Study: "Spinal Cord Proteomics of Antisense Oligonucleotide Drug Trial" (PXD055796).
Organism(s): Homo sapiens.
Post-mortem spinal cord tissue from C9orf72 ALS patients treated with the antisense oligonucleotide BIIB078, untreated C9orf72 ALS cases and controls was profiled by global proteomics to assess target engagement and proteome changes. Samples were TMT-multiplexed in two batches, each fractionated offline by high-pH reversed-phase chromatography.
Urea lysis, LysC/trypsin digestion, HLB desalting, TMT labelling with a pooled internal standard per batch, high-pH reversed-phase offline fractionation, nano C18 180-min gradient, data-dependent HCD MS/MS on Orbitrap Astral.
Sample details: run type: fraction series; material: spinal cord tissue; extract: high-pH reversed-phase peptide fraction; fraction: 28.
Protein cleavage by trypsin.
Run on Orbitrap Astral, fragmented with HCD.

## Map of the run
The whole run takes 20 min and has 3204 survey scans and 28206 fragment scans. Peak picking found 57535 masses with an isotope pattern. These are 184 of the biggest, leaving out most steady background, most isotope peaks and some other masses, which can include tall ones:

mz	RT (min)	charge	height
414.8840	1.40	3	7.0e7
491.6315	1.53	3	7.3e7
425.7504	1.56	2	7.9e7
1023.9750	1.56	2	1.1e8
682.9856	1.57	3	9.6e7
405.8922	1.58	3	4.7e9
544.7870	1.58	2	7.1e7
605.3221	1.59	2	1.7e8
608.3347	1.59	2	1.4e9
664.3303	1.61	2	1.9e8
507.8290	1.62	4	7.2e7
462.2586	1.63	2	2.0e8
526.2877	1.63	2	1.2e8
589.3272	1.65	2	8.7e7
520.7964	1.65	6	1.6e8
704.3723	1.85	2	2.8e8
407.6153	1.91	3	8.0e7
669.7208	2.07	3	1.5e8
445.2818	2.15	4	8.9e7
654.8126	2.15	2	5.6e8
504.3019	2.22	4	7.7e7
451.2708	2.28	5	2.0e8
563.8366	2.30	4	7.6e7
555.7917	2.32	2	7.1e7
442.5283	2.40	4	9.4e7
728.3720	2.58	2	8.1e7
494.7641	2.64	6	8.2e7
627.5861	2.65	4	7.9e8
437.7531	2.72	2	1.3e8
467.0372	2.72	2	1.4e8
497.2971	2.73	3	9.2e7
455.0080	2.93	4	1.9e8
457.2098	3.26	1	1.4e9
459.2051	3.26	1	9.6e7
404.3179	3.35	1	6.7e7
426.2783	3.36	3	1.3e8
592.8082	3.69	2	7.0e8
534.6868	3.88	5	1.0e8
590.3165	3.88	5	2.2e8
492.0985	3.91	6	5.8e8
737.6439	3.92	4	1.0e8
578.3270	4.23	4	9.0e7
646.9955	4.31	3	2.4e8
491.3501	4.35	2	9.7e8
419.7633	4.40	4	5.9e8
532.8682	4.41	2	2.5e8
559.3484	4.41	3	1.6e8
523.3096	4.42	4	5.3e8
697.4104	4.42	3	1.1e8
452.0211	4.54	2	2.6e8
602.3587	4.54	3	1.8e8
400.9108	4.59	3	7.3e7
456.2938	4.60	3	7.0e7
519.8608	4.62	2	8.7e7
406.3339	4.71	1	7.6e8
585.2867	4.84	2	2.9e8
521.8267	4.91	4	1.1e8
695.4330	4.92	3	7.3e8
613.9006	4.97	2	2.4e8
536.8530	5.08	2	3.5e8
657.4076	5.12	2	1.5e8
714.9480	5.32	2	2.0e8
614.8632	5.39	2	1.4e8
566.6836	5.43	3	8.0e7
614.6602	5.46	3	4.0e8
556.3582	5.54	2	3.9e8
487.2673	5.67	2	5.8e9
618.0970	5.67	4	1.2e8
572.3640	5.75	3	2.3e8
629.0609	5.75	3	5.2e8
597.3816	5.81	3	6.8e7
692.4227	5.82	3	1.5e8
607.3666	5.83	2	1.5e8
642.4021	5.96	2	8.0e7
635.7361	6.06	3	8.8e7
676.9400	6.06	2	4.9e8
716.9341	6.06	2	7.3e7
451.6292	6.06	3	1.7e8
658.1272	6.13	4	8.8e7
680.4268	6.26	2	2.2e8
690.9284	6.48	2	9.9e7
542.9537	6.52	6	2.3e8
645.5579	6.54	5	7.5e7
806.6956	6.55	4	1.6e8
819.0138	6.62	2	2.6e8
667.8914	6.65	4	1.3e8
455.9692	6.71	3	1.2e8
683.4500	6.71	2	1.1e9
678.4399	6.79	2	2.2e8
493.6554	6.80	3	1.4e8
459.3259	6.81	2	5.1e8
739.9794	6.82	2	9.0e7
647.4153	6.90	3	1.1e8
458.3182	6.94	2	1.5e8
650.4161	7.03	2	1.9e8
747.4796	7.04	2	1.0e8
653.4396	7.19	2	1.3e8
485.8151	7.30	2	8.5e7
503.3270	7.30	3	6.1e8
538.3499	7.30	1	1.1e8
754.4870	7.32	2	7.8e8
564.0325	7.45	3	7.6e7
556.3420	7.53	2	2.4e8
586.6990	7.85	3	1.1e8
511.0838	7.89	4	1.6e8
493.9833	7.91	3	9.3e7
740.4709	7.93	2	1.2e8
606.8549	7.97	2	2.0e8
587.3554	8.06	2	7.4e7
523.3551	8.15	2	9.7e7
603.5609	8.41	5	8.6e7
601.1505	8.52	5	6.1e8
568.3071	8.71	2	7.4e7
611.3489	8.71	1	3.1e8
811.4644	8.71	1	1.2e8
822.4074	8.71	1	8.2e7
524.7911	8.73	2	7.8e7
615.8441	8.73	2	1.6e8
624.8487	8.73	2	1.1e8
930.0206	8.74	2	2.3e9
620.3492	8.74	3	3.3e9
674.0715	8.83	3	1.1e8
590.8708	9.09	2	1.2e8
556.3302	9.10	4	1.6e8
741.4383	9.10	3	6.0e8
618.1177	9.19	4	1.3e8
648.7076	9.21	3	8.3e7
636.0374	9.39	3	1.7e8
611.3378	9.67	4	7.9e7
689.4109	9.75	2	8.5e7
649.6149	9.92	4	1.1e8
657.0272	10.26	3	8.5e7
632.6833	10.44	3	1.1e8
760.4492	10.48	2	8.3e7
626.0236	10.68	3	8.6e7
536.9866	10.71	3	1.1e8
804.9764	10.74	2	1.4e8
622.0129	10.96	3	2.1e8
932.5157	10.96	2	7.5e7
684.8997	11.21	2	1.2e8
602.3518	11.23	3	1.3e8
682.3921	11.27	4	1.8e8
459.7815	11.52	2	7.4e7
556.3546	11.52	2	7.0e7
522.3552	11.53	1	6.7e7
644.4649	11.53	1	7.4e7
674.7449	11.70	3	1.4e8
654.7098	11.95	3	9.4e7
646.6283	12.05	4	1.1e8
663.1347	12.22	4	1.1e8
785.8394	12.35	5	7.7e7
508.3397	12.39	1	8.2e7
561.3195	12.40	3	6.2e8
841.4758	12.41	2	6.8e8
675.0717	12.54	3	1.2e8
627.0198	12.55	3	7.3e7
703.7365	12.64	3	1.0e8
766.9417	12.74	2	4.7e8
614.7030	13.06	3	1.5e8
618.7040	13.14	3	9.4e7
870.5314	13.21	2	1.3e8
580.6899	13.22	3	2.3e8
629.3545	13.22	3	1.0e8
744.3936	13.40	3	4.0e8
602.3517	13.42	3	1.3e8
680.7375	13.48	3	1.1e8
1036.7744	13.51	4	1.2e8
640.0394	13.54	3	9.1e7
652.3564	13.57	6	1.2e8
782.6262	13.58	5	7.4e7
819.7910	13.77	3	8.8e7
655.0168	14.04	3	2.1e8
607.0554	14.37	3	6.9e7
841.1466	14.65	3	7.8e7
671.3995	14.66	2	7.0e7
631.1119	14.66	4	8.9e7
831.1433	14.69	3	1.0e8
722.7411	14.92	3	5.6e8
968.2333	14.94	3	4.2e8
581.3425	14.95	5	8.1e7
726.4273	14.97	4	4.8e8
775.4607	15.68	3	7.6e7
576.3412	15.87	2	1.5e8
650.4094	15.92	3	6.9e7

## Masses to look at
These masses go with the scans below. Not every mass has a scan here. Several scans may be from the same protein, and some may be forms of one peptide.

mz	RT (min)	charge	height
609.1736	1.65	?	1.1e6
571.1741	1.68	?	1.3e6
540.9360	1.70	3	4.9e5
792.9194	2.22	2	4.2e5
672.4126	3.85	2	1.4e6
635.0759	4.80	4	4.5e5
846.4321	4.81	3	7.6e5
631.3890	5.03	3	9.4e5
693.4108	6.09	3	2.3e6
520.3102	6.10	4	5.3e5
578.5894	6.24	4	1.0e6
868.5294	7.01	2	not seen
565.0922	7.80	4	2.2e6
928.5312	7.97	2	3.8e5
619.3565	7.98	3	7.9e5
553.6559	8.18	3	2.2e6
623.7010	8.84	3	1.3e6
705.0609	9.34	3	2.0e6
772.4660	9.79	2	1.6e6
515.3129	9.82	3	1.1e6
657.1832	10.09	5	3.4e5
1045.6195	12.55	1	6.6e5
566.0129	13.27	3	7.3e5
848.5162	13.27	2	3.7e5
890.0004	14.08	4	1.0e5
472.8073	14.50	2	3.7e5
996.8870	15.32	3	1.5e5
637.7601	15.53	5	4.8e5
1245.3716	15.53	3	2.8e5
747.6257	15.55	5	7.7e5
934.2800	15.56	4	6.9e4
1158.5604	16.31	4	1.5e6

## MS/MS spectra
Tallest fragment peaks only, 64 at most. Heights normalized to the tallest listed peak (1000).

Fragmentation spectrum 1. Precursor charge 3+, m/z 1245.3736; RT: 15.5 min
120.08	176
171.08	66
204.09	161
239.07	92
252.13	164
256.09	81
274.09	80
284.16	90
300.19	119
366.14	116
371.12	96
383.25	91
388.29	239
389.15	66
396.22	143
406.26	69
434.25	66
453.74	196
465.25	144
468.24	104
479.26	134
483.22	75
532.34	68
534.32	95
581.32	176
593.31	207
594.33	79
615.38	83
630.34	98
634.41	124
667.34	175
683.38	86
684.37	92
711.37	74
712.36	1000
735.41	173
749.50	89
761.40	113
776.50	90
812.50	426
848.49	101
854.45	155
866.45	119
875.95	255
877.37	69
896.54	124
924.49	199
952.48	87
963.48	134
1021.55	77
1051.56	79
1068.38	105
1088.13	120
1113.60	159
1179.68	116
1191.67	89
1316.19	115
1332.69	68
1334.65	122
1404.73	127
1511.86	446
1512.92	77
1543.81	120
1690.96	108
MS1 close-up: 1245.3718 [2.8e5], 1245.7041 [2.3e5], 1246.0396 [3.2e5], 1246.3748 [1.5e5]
Leading candidate: [+304.2071]-EFMPPGLQELIPFVK[+304.2071]PAPIEQEPSK[+304.2071]
Reliability: good
Peak annotations: 120.08 imm F | 252.13 internal-PPG | 396.22 internal-PGLQ | 406.26 a1 | 434.25 b1 | 468.24 internal-PIEQ | 581.32 b2 | 684.37 a3 | 712.36 b3 | 776.50 internal-PFVK[+304.2071] | 963.48 b6 | 1021.55 y6 | 1088.13 y14(2+) | 1511.86 y22(2+)

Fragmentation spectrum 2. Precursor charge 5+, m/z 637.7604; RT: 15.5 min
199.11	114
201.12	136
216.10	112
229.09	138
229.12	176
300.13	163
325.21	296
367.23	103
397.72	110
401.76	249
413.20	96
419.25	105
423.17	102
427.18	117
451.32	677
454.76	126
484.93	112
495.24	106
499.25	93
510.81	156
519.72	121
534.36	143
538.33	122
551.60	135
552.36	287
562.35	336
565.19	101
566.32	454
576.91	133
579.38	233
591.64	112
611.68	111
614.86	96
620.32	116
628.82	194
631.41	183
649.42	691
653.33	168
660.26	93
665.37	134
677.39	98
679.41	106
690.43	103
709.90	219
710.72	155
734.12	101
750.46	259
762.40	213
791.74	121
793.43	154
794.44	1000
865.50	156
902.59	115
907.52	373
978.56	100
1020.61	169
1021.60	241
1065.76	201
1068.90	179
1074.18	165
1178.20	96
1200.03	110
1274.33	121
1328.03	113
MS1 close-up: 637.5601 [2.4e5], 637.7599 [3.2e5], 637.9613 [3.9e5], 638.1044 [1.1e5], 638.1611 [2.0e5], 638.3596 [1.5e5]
Leading candidate: [+304.2071]-FGGIDILVNNASAISLTNTLDTPTK[+304.2071] as its M+1 isotope
Reliability: good
Peak annotations: 199.11 internal-TP | 201.12 internal-IS | 229.09 internal-NN | 229.12 internal-ID | 325.21 y3(2+) | 451.32 y1 | 534.36 y2-H2O | 538.33 a3 | 552.36 y2 | 566.32 b3 | 631.41 y3-H2O | 649.42 y3 | 679.41 b4 | 750.46 y4 | 794.44 b5 | 865.50 y5 | 907.52 b6 | 1020.61 b7 | 1021.60 b7 M+1

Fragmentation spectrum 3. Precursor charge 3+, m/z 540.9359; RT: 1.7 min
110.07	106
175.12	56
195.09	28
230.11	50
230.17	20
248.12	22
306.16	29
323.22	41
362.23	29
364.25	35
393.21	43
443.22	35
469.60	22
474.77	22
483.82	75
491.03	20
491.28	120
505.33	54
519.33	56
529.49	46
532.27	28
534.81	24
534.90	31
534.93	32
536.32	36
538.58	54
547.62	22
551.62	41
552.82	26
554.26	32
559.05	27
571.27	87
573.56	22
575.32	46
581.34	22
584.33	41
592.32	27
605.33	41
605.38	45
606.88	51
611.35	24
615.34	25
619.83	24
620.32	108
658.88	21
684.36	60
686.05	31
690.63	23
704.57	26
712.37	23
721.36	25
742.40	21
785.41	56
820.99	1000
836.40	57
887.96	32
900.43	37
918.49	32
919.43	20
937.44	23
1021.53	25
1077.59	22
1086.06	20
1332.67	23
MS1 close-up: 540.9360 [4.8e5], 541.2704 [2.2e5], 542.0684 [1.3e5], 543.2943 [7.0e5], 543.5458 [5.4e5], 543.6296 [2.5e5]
Leading candidate: [+304.2071]-GEETDTIQHMR
Reliability: firm
Peak annotations: 110.07 imm H | 175.12 y1 | 306.16 y2 | 362.23 b1 | 393.21 y6(2+) | 443.22 y3 | 491.28 b2 | 534.93 precursor-H2O(3+) | 554.26 y4-NH3 | 571.27 y4 | 592.32 a3 | 620.32 b3 | 684.36 y5 | 721.36 b4 | 785.41 y6 | 836.40 b5 | 900.43 y7 | 919.43 b6-H2O | 937.44 b6

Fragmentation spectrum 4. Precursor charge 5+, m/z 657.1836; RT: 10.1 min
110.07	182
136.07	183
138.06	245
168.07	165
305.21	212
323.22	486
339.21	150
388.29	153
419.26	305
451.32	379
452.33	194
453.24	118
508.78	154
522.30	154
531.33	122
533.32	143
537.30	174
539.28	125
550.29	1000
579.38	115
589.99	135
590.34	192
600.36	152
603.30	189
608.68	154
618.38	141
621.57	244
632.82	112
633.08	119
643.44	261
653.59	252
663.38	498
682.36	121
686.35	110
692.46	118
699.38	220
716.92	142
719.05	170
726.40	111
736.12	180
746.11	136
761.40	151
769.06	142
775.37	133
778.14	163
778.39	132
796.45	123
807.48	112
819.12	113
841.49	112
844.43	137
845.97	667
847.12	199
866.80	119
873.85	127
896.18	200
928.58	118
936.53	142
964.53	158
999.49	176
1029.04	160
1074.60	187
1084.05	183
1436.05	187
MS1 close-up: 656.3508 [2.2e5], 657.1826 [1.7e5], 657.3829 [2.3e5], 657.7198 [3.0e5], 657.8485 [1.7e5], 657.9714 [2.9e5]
Leading candidate: [+304.2071]-NMLPSTPLK[+304.2071]PPVPNLHEDIQK[+304.2071] as its M+1 isotope
Reliability: firm
Peak annotations: 110.07 imm H | 305.21 cleaved tag | 419.26 b1 | 451.32 y1 | 522.30 a2 | 537.30 y6(2+) | 550.29 b2 | 579.38 y2 | 643.44 internal-PLK[+304.2071] | 653.59 precursor-NH3(5+) | 663.38 b3 | 692.46 y3 | 699.38 y9(2+) | 746.11 y14(3+) | 807.48 y4 | 845.97 y12(2+) | 928.58 internal-PSTPLK[+304.2071] | 936.53 y5

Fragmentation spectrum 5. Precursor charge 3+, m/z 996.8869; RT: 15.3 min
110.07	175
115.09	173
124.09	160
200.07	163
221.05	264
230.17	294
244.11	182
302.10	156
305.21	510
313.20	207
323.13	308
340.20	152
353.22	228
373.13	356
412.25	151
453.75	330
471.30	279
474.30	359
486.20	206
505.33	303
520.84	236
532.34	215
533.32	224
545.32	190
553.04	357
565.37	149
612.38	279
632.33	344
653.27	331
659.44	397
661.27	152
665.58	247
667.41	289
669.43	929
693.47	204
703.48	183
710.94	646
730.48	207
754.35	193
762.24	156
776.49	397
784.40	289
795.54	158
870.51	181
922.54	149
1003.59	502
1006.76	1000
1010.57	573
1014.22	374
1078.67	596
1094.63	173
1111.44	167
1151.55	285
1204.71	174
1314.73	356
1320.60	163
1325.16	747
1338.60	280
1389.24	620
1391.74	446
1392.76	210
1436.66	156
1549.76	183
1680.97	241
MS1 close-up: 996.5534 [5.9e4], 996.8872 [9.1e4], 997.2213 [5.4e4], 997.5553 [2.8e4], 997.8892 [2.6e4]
Leading candidate: [+304.2071]-GK[+304.2071]FVSPLTLVADEGWFITENR as its M+1 isotope
Reliability: fair
Peak annotations: 302.10 internal-DEG | 305.21 cleaved tag | 373.13 internal-ADEG | 471.30 b3(2+) | 520.84 b4(2+) | 632.33 y5 | 669.43 b7(2+) | 710.94 b8-H2O(2+) | 776.49 b9(2+) | 1003.59 b14-NH3(2+) | 1151.55 y9 | 1320.60 y11-NH3 | 1436.66 y12 | 1549.76 y13

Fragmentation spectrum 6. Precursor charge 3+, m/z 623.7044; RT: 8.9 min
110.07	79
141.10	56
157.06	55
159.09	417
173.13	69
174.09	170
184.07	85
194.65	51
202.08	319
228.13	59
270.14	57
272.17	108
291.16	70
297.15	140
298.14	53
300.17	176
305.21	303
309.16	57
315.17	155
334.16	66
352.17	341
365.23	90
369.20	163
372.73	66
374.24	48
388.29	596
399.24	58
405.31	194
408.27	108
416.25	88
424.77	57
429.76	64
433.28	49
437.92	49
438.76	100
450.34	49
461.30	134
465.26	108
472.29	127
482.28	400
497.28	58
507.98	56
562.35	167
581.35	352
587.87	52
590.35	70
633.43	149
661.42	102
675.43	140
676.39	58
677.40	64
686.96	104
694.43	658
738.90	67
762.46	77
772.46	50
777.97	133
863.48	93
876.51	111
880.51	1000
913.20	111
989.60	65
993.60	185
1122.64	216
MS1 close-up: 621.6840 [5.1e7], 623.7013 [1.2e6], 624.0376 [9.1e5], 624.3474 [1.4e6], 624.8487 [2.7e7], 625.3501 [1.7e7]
Leading candidate: NSLK[+304.2071]ELWLVIHGR
Reliability: firm
Peak annotations: 110.07 imm H | 159.09 imm W | 174.09 a2 | 184.07 b2-H2O | 202.08 b2 | 272.17 internal-LW-CO | 297.15 b3-H2O | 298.14 b3-NH3 | 300.17 internal-LW | 305.21 cleaved tag | 315.17 b3 | 352.17 y3-NH3 | 365.23 b4-H2O(2+) | 369.20 y3 | 374.24 b4(2+) | 399.24 internal-WLV | 438.76 b5(2+) | 465.26 y4-NH3 | 482.28 y4 | 562.35 internal-K[+304.2071]E | 581.35 y5 | 633.43 internal-SLK[+304.2071] | 675.43 internal-LK[+304.2071]E | 677.40 y6-NH3 | 694.43 y6 | 762.46 internal-SLK[+304.2071]E | 777.97 y10(2+) | 863.48 y7-NH3 | 876.51 b5 | 880.51 y7 | 989.60 b6 | 993.60 y8 | 1122.64 y9

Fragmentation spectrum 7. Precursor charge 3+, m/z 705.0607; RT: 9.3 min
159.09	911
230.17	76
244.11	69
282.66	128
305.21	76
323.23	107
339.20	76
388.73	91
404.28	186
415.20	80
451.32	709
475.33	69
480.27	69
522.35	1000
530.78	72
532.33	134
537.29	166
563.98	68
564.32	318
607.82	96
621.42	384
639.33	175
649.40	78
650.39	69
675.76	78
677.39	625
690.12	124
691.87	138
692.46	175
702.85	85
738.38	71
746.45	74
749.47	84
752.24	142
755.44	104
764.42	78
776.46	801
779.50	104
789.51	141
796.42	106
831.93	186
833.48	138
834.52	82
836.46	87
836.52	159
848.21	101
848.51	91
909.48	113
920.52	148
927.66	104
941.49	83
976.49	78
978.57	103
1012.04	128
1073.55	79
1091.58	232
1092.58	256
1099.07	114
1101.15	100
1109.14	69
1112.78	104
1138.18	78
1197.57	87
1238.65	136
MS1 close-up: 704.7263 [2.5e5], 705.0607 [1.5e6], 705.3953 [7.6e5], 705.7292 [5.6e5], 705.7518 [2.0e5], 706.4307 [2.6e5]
Leading candidate: [+304.2071]-VC[+57.0215]IVGSGNWGSAVAK[+304.2071]
Reliability: firm
Peak annotations: 159.09 imm W | 244.11 internal-WG | 305.21 cleaved tag | 404.28 b1 | 451.32 y1 | 522.35 y2 | 564.32 b2 | 621.42 y3 | 649.40 a3 | 677.39 b3 | 692.46 y4 | 776.46 b4 | 779.50 y5 | 833.48 b5 | 836.52 y6 | 920.52 b6 | 1073.55 b8-H2O | 1091.58 b8 | 1092.58 b8 M+1

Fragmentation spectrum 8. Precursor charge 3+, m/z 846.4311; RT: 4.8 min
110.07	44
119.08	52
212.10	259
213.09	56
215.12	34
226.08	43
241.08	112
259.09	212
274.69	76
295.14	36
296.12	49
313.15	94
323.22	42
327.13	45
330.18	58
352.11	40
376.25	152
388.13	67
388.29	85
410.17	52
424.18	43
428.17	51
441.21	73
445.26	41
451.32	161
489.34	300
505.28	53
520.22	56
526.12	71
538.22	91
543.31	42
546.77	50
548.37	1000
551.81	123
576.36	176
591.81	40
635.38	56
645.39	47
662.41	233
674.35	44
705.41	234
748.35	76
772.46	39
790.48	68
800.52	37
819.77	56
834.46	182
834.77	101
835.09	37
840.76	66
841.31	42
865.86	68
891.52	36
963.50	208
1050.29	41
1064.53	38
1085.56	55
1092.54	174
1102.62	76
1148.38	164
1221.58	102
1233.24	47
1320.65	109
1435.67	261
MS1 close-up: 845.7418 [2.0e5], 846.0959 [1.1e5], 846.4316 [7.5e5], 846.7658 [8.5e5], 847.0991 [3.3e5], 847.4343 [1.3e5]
Leading candidate: [+304.2071]-AISEEEEEVDPNTQNPK[+304.2071]
Reliability: firm
Peak annotations: 212.10 internal-PN | 213.09 internal-DP | 241.08 internal-EE-H2O | 259.09 internal-EE | 274.69 y2(2+) | 313.15 internal-PNT | 327.13 internal-DPN | 376.25 b1 | 388.13 internal-EEE | 428.17 internal-DPNT | 441.21 internal-PNTQ | 451.32 y1 | 489.34 b2 | 543.31 y7-NH3(2+) | 548.37 y2 | 551.81 y7(2+) | 576.36 b3 | 645.39 y3-NH3 | 662.41 y3 | 705.41 b4 | 772.46 y4-H2O | 790.48 y4 | 834.46 b5 | 840.76 precursor-NH3(3+) | 891.52 y5 | 963.50 b6 | 1092.54 b7 | 1102.62 y7 | 1221.58 b8 | 1320.65 b9 | 1435.67 b10

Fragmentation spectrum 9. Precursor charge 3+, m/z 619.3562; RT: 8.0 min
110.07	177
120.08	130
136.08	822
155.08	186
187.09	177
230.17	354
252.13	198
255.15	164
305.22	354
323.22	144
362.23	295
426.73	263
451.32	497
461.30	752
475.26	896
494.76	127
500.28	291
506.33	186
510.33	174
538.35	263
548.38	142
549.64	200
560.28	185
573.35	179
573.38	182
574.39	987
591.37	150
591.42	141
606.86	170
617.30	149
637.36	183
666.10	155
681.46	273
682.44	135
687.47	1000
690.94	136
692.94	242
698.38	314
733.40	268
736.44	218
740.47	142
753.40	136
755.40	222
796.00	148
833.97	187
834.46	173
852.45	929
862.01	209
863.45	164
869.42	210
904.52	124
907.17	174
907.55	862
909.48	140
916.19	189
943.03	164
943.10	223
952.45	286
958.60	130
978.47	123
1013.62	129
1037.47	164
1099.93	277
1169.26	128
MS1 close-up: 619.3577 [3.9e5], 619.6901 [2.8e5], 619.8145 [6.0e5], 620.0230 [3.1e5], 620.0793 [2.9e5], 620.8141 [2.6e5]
Leading candidate: [+304.2071]-GVLLYGPPGC[+57.0215]SK[+304.2071]
Reliability: firm
Peak annotations: 136.08 imm Y | 155.08 internal-GP | 252.13 internal-GPP | 362.23 b1 | 426.73 y5(2+) | 451.32 y1 | 461.30 b2 | 475.26 y6(2+) | 494.76 y7-H2O(2+) | 538.35 y2 | 574.39 b3 | 687.47 b4 | 698.38 y3 | 755.40 y4 | 834.46 y5-H2O | 852.45 y5 | 907.55 b6

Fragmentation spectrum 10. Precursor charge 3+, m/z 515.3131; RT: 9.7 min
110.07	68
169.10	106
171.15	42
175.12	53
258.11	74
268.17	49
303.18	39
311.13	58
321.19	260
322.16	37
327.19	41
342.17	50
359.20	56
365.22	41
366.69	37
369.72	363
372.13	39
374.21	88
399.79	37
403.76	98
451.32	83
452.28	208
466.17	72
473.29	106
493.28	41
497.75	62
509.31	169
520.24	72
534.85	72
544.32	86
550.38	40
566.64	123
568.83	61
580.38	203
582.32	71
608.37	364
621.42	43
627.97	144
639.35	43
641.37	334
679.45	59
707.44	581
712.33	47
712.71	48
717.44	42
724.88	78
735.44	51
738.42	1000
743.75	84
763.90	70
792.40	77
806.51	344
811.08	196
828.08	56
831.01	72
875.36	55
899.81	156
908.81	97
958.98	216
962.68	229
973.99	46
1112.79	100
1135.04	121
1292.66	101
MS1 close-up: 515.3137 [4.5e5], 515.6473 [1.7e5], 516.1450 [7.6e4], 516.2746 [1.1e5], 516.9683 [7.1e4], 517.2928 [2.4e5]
Leading candidate: [+304.2071]-FGVVVPPAVAGAR
Reliability: firm
Peak annotations: 169.10 internal-PA | 175.12 y1 | 303.18 y3 | 321.19 y7(2+) | 365.22 internal-VPPA | 369.72 y8(2+) | 374.21 y4 | 452.28 b1 | 473.29 y5 | 509.31 b2 | 544.32 y6 | 580.38 a3 | 608.37 b3 | 641.37 y7 | 679.45 a4 | 707.44 b4 | 738.42 y8 | 806.51 b5

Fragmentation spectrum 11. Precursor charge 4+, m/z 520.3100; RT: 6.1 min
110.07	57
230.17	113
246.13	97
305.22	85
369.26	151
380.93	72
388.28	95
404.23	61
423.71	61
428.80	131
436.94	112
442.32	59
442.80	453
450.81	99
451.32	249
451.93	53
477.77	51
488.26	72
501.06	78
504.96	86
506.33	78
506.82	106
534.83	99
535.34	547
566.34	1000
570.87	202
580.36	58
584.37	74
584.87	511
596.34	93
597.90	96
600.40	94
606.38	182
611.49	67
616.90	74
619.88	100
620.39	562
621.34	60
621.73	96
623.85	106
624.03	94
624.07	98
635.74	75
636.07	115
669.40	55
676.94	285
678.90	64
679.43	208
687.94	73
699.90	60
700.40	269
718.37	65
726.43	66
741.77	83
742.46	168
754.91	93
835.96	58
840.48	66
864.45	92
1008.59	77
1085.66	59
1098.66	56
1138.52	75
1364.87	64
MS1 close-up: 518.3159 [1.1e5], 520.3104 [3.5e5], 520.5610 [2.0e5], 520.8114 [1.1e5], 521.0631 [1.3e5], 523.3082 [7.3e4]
Leading candidate: [+304.2071]-K[+304.2071]FQGVAC[+57.0215]LDK[+304.2071]
Reliability: firm
Peak annotations: 369.26 b1(2+) | 442.80 b2(2+) | 451.32 y1 | 506.82 b3(2+) | 535.34 b4(2+) | 566.34 y2 | 584.87 b5(2+) | 620.39 b6(2+) | 679.43 y3 | 700.40 b7(2+)

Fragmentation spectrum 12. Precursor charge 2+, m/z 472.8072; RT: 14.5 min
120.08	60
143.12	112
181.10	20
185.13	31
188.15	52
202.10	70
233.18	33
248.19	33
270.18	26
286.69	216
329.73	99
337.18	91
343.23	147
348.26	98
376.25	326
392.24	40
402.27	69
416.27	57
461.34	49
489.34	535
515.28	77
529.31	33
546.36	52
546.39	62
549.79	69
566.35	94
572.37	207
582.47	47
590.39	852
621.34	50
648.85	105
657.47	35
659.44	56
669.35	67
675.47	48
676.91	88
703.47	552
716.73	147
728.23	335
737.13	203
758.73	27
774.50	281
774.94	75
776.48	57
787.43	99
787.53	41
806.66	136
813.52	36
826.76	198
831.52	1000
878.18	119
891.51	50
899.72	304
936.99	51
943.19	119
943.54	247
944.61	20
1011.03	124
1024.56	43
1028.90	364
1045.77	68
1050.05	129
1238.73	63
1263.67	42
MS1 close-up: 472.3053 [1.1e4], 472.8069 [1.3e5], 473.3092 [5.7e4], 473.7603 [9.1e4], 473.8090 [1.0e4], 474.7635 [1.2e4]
Leading candidate: none found

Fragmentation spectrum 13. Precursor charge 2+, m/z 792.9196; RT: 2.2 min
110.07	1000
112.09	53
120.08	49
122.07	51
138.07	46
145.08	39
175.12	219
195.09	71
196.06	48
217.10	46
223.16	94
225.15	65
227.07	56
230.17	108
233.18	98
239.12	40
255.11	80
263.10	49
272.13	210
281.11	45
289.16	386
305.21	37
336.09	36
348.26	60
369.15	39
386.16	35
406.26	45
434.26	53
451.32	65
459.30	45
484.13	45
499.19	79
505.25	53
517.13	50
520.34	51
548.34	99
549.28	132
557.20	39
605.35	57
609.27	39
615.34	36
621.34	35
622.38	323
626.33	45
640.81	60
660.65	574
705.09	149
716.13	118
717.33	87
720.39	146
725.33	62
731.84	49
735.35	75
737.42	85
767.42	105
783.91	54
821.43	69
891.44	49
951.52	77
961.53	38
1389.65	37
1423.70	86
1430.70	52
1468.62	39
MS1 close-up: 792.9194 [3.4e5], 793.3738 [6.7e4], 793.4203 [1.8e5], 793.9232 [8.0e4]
Leading candidate: [+304.2071]-EDGEIDGNK[+304.2071]
Reliability: firm
Peak annotations: 406.26 a1 | 434.26 b1 | 451.32 y1 | 548.34 y2-NH3 | 549.28 b2 | 605.35 y3-NH3 | 622.38 y3 | 717.33 b4-H2O | 720.39 y4-NH3 | 735.35 b4 | 737.42 y4 | 783.91 precursor-H2O(2+) | 961.53 y6-H2O

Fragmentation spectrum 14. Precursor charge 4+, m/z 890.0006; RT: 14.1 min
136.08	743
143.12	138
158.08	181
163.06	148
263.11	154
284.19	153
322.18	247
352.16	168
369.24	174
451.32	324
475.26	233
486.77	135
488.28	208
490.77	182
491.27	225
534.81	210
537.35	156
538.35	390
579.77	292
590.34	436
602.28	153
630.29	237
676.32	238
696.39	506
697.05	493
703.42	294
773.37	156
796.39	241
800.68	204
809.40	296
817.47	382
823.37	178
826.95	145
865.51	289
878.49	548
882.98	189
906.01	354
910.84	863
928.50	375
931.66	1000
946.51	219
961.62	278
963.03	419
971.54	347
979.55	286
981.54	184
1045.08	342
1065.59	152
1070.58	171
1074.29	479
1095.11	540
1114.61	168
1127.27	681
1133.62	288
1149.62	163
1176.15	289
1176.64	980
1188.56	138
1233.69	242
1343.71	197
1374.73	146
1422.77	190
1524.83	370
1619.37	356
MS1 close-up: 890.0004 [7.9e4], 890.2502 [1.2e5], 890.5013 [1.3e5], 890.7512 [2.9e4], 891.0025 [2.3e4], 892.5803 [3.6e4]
Leading candidate: [+304.2071]-LGDLNYLIYVFPDRPK[+304.2071]DEVYSK[+304.2071]
Reliability: good
Peak annotations: 136.08 imm Y | 451.32 y1 | 538.35 y2 | 590.34 b3 | 697.05 y12(3+) | 703.42 b4 | 817.47 b5 | 865.51 y9(2+) | 963.03 y11-NH3(2+) | 971.54 y11(2+) | 1045.08 y12(2+) | 1176.15 y14(2+)

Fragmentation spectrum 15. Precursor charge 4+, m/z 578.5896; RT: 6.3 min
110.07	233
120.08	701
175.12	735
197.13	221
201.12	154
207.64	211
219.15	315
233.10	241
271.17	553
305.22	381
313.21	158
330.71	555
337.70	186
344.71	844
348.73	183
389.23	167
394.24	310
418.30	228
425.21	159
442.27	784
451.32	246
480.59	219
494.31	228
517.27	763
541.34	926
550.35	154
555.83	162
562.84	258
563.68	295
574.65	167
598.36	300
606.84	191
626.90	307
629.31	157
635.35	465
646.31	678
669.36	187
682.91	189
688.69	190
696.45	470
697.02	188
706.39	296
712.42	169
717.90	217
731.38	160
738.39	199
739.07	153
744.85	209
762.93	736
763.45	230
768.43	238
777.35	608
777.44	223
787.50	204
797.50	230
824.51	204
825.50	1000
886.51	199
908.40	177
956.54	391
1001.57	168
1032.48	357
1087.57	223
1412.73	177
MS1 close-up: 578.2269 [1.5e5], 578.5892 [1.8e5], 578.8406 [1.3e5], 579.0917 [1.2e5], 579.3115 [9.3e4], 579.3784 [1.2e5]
Leading candidate: [+304.2071]-HVFVLSEAGK[+304.2071]PIYSR
Reliability: firm
Peak annotations: 110.07 imm H | 120.08 imm F | 175.12 y1 | 271.17 b2(2+) | 305.22 cleaved tag | 344.71 b3(2+) | 394.24 b4(2+) | 425.21 y3 | 442.27 b1 | 541.34 b2 | 562.84 y7(2+) | 598.36 y8(2+) | 635.35 y5 | 706.39 y10(2+) | 762.93 y11(2+)

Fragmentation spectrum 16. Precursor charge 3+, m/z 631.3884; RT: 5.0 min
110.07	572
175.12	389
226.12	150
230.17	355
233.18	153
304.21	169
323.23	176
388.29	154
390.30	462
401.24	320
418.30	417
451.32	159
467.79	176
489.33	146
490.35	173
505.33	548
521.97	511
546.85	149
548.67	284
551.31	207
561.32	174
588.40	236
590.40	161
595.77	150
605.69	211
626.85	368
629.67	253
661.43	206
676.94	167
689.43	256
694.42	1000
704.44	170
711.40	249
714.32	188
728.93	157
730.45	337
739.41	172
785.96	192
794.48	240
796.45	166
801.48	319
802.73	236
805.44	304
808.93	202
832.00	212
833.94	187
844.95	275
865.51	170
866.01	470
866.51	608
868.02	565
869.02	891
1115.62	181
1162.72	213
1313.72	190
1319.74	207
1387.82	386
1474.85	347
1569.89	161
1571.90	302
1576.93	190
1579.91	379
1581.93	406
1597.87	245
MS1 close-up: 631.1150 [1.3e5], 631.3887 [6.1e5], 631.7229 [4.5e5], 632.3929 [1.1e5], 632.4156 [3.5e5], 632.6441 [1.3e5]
Leading candidate: [+304.2071]-LSPQAVNSIAK[+304.2071]R
Reliability: firm
Peak annotations: 175.12 y1 | 304.21 y2(2+) | 390.30 a1 | 418.30 b1 | 505.33 b2 | 590.40 y2-NH3 | 661.43 y3-NH3 | 694.42 y10(2+) | 728.93 y11-H2O(2+) | 730.45 b4 | 801.48 b5 | 1162.72 y8 | 1387.82 y10 | 1474.85 y11

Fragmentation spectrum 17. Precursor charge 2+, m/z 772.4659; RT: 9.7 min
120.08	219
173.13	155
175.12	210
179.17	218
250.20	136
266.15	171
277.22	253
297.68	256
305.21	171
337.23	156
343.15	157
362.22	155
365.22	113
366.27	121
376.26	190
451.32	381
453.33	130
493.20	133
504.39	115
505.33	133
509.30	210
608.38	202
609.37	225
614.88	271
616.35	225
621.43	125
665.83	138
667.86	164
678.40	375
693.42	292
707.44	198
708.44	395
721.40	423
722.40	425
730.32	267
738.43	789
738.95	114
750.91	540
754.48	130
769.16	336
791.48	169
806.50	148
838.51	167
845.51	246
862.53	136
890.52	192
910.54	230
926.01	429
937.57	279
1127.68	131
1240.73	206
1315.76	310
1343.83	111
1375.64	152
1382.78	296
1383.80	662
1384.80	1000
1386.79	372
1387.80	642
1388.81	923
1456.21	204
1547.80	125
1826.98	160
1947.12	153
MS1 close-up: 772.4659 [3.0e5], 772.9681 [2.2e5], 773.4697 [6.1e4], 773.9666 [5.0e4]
The same neutral mass as scan 10, in a different charge state and at about the same time. Shared peaks include scan 10's b2, b3, b4, b5, y1 and y8.
Leading candidate: [+304.2071]-FGVVVPPAVAGAR
Reliability: fair
Peak annotations: 120.08 imm F | 175.12 y1 | 305.21 cleaved tag | 509.30 b2 | 608.38 b3 | 707.44 b4 | 721.40 y8-NH3 | 738.43 y8 | 806.50 b5

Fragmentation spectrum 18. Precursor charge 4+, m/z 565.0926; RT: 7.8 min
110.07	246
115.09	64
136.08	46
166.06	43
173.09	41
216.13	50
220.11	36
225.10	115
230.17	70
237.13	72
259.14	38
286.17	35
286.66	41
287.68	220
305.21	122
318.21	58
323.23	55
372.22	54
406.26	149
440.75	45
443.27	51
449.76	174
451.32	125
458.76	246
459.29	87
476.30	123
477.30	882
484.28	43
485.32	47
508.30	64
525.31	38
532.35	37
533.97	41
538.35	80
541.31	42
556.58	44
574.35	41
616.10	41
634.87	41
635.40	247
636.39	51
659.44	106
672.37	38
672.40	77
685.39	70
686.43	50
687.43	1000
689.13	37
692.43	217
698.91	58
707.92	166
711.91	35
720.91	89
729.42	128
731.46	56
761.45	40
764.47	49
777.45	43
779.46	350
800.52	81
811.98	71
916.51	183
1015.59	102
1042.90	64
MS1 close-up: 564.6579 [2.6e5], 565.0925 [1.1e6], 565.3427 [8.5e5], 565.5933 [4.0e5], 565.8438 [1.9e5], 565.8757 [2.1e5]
Leading candidate: [+304.2071]-TAPLIATR[+0.9840]LVHSGPSK[+304.2071]
Reliability: good
Peak annotations: 110.07 imm H | 173.09 internal-AT | 225.10 internal-HS | 237.13 internal-VH | 259.14 internal-TR[+0.9840] | 305.21 cleaved tag | 318.21 y3(2+) | 406.26 b1 | 449.76 y6-H2O(2+) | 451.32 y1 | 458.76 y6(2+) | 459.29 b2-H2O | 477.30 b2 | 508.30 y7(2+) | 538.35 y2 | 574.35 b3 | 634.87 y9-NH3(2+) | 635.40 y3 | 659.44 a4 | 685.39 y10-NH3(2+) | 687.43 b4 | 692.43 y4 | 720.91 y11-NH3(2+) | 729.42 y11(2+) | 761.45 y5-H2O | 777.45 y12-NH3(2+) | 779.46 y5 | 800.52 b5 | 811.98 b13(2+) | 916.51 y6 | 1015.59 y7

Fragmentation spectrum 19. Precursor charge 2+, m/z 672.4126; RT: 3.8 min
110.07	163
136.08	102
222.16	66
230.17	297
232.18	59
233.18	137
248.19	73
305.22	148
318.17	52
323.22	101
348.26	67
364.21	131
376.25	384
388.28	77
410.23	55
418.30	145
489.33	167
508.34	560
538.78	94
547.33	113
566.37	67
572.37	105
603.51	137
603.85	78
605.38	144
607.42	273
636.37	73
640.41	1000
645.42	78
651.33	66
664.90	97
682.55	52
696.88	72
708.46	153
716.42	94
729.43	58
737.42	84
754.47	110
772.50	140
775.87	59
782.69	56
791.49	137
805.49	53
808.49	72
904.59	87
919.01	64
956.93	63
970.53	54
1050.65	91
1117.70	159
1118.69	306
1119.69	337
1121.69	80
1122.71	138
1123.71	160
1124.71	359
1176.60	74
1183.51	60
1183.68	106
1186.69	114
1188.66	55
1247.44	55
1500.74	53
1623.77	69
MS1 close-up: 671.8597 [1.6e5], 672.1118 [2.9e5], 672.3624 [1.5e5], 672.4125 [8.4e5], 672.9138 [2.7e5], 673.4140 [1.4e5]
Leading candidate: [+304.2071]-ALM[+15.9949]TVGK[+304.2071]
Reliability: firm
Peak annotations: 305.22 cleaved tag | 348.26 a1 | 376.25 b1 | 489.33 b2 | 508.34 y2 | 572.37 b3-CH4SO | 607.42 y3 | 636.37 b3 | 640.41 precursor-CH4SO(2+) | 708.46 y4 | 737.42 b4 | 791.49 y5-CH4SO

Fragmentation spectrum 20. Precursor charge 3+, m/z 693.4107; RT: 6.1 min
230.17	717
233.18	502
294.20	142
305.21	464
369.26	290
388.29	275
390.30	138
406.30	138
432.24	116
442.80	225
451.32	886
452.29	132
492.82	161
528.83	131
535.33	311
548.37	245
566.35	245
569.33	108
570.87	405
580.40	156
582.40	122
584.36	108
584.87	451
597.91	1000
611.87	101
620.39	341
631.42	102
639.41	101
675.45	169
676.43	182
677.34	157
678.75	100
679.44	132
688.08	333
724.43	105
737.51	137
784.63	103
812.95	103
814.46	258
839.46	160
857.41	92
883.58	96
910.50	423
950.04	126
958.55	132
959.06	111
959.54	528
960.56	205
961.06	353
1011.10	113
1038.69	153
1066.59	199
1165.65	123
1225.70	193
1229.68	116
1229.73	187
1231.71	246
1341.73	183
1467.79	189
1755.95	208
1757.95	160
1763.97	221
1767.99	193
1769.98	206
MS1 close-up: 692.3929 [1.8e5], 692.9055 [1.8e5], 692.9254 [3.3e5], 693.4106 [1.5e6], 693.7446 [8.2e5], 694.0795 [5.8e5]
The same neutral mass as scan 11, at another charge and at about the same time. Shared peaks include that scan's b1(2+), b2(2+), b4(2+), b5(2+), b6(2+), y1, y2 and y3.
Leading candidate: [+304.2071]-K[+304.2071]FQGVAC[+57.0215]LDK[+304.2071]
Reliability: firm
Peak annotations: 305.21 cleaved tag | 369.26 b1(2+) | 442.80 b2(2+) | 451.32 y1 | 535.33 b4(2+) | 566.35 y2 | 584.87 b5(2+) | 611.87 b6-NH3(2+) | 620.39 b6(2+) | 679.44 y3 | 737.51 b1 | 814.46 b9(2+) | 839.46 y4 | 910.50 y5 | 1066.59 y7 | 1341.73 y9

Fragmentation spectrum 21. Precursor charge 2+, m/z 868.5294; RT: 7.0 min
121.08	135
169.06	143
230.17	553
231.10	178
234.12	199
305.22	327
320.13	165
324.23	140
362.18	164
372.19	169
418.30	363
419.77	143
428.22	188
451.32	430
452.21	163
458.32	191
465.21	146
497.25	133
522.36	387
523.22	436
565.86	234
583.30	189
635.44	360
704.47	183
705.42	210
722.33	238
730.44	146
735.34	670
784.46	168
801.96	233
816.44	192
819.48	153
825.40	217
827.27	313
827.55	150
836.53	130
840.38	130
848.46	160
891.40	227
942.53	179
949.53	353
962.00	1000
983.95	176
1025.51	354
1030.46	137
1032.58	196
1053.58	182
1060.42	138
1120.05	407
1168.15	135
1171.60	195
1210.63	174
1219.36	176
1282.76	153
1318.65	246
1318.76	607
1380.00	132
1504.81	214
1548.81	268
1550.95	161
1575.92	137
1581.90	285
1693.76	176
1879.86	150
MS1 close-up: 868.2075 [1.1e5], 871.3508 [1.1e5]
Relative to scan 16, the neutral mass is about 156.10 Da lighter. The peaks in common include scan 16's b1 and b4. Shifted by that mass: scan 16's y11 to 1318.76 (y10 here).
Leading candidate: [+304.2071]-LSPQAVNSIAK[+304.2071]
Reliability: firm
Peak annotations: 305.22 cleaved tag | 418.30 b1 | 451.32 y1 | 635.44 y3 | 704.47 y4-H2O | 730.44 b4 | 784.46 b5-NH3 | 1318.76 y10

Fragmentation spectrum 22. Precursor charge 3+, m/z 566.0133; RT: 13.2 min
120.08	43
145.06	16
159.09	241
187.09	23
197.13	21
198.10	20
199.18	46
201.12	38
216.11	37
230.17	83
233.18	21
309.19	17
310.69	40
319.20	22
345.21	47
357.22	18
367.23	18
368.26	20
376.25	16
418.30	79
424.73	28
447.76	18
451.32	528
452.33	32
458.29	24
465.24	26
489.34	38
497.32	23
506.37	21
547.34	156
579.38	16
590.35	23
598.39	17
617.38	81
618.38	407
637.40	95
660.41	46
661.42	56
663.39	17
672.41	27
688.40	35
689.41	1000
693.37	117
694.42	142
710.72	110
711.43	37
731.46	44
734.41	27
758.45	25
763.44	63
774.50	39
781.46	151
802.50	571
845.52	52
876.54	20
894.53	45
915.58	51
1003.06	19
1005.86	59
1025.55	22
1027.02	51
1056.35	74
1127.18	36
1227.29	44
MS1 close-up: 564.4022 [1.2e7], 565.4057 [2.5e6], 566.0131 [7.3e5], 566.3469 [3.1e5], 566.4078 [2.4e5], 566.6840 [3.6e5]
Leading candidate: [+304.2071]-LEAAILSGWK[+304.2071]
Reliability: firm
Peak annotations: 145.06 internal-SG | 159.09 imm W | 201.12 internal-LS | 310.69 y2-NH3(2+) | 319.20 y2(2+) | 418.30 b1 | 447.76 y5(2+) | 451.32 y1 | 547.34 b2 | 618.38 b3 | 637.40 y2 | 661.42 a4 | 689.41 b4 | 694.42 y3 | 763.44 y4-H2O | 774.50 a5 | 781.46 y4 | 802.50 b5 | 876.54 y5-H2O | 894.53 y5 | 915.58 b6

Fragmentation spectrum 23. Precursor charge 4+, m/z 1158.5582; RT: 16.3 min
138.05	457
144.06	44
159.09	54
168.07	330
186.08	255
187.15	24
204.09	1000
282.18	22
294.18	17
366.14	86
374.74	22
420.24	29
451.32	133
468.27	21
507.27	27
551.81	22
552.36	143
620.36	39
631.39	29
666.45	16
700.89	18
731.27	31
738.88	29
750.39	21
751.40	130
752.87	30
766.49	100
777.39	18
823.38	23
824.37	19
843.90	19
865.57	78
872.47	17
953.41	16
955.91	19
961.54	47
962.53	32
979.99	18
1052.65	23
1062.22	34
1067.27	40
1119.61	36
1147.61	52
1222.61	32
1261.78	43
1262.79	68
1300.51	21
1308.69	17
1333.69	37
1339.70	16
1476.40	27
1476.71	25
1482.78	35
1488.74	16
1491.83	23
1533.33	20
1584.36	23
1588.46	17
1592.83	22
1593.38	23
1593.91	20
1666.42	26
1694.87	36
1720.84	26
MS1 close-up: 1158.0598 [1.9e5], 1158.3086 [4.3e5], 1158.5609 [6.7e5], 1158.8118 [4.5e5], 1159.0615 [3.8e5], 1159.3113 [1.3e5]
Leading candidate: unknown

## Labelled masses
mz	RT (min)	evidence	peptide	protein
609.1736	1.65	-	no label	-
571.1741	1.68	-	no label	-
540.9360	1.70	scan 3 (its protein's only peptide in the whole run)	[+304.2071]-GEETDTIQHMR	CPT1A (rests on one peptide)
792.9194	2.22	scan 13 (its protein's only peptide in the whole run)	[+304.2071]-EDGEIDGNK[+304.2071]	NCL (rests on one peptide)
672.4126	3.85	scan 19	[+304.2071]-ALM[+15.9949]TVGK[+304.2071]	NARS1
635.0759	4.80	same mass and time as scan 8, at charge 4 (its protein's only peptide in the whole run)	[+304.2071]-AISEEEEEVDPNTQNPK[+304.2071]	HTT (rests on one peptide)
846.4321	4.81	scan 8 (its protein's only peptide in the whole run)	[+304.2071]-AISEEEEEVDPNTQNPK[+304.2071]	HTT (rests on one peptide)
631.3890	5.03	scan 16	[+304.2071]-LSPQAVNSIAK[+304.2071]R	SRI
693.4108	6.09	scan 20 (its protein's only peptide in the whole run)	[+304.2071]-K[+304.2071]FQGVAC[+57.0215]LDK[+304.2071]	MNDA (rests on one peptide)
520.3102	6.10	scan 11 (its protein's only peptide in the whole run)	[+304.2071]-K[+304.2071]FQGVAC[+57.0215]LDK[+304.2071]	MNDA (rests on one peptide)
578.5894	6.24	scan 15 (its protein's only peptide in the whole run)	[+304.2071]-HVFVLSEAGK[+304.2071]PIYSR	MON1B (rests on one peptide)
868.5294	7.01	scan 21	[+304.2071]-LSPQAVNSIAK[+304.2071]	SRI
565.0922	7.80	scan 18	[+304.2071]-TAPLIATR[+0.9840]LVHSGPSK[+304.2071]	SNTA1
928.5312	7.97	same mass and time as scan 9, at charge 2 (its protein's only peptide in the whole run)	[+304.2071]-GVLLYGPPGC[+57.0215]SK[+304.2071]	AFG2A (rests on one peptide)
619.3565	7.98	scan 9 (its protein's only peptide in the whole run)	[+304.2071]-GVLLYGPPGC[+57.0215]SK[+304.2071]	AFG2A (rests on one peptide)
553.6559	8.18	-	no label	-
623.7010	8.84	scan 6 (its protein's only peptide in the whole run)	NSLK[+304.2071]ELWLVIHGR	CYB5B (rests on one peptide)
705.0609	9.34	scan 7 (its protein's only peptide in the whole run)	[+304.2071]-VC[+57.0215]IVGSGNWGSAVAK[+304.2071]	GPD1L (rests on one peptide)
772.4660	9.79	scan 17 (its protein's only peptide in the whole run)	[+304.2071]-FGVVVPPAVAGAR (uncertain)	EPM2A, if the peptide is right (rests on one peptide)
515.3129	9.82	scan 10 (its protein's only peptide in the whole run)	[+304.2071]-FGVVVPPAVAGAR	EPM2A (rests on one peptide)
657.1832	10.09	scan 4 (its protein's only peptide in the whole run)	[+304.2071]-NMLPSTPLK[+304.2071]PPVPNLHEDIQK[+304.2071] as its M+1 isotope	SEC24A (rests on one peptide)
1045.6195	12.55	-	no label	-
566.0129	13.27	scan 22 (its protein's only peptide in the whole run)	[+304.2071]-LEAAILSGWK[+304.2071]	FBXO4 (rests on one peptide)
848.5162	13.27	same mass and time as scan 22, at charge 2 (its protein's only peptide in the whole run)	[+304.2071]-LEAAILSGWK[+304.2071]	FBXO4 (rests on one peptide)
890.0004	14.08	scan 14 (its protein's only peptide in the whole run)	[+304.2071]-LGDLNYLIYVFPDRPK[+304.2071]DEVYSK[+304.2071]	STAT5B (rests on one peptide)
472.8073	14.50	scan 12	no label	-
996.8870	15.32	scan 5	[+304.2071]-GK[+304.2071]FVSPLTLVADEGWFITENR as its M+1 isotope (uncertain)	ENPP6, if the peptide is right
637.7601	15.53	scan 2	[+304.2071]-FGGIDILVNNASAISLTNTLDTPTK[+304.2071] as its M+1 isotope	HSDL2
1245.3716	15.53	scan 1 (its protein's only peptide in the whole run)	[+304.2071]-EFMPPGLQELIPFVK[+304.2071]PAPIEQEPSK[+304.2071]	SARS1 (rests on one peptide)
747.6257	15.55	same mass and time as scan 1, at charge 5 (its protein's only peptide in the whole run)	[+304.2071]-EFMPPGLQELIPFVK[+304.2071]PAPIEQEPSK[+304.2071]	SARS1 (rests on one peptide)
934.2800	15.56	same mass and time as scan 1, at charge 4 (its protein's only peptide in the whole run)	[+304.2071]-EFMPPGLQELIPFVK[+304.2071]PAPIEQEPSK[+304.2071]	SARS1 (rests on one peptide)
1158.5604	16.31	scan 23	no label	-

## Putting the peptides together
- Scans 16 and 21: 2 peptides of Sorcin (SRI, P30626). These scans cover residues 136-147 of its 198 residues.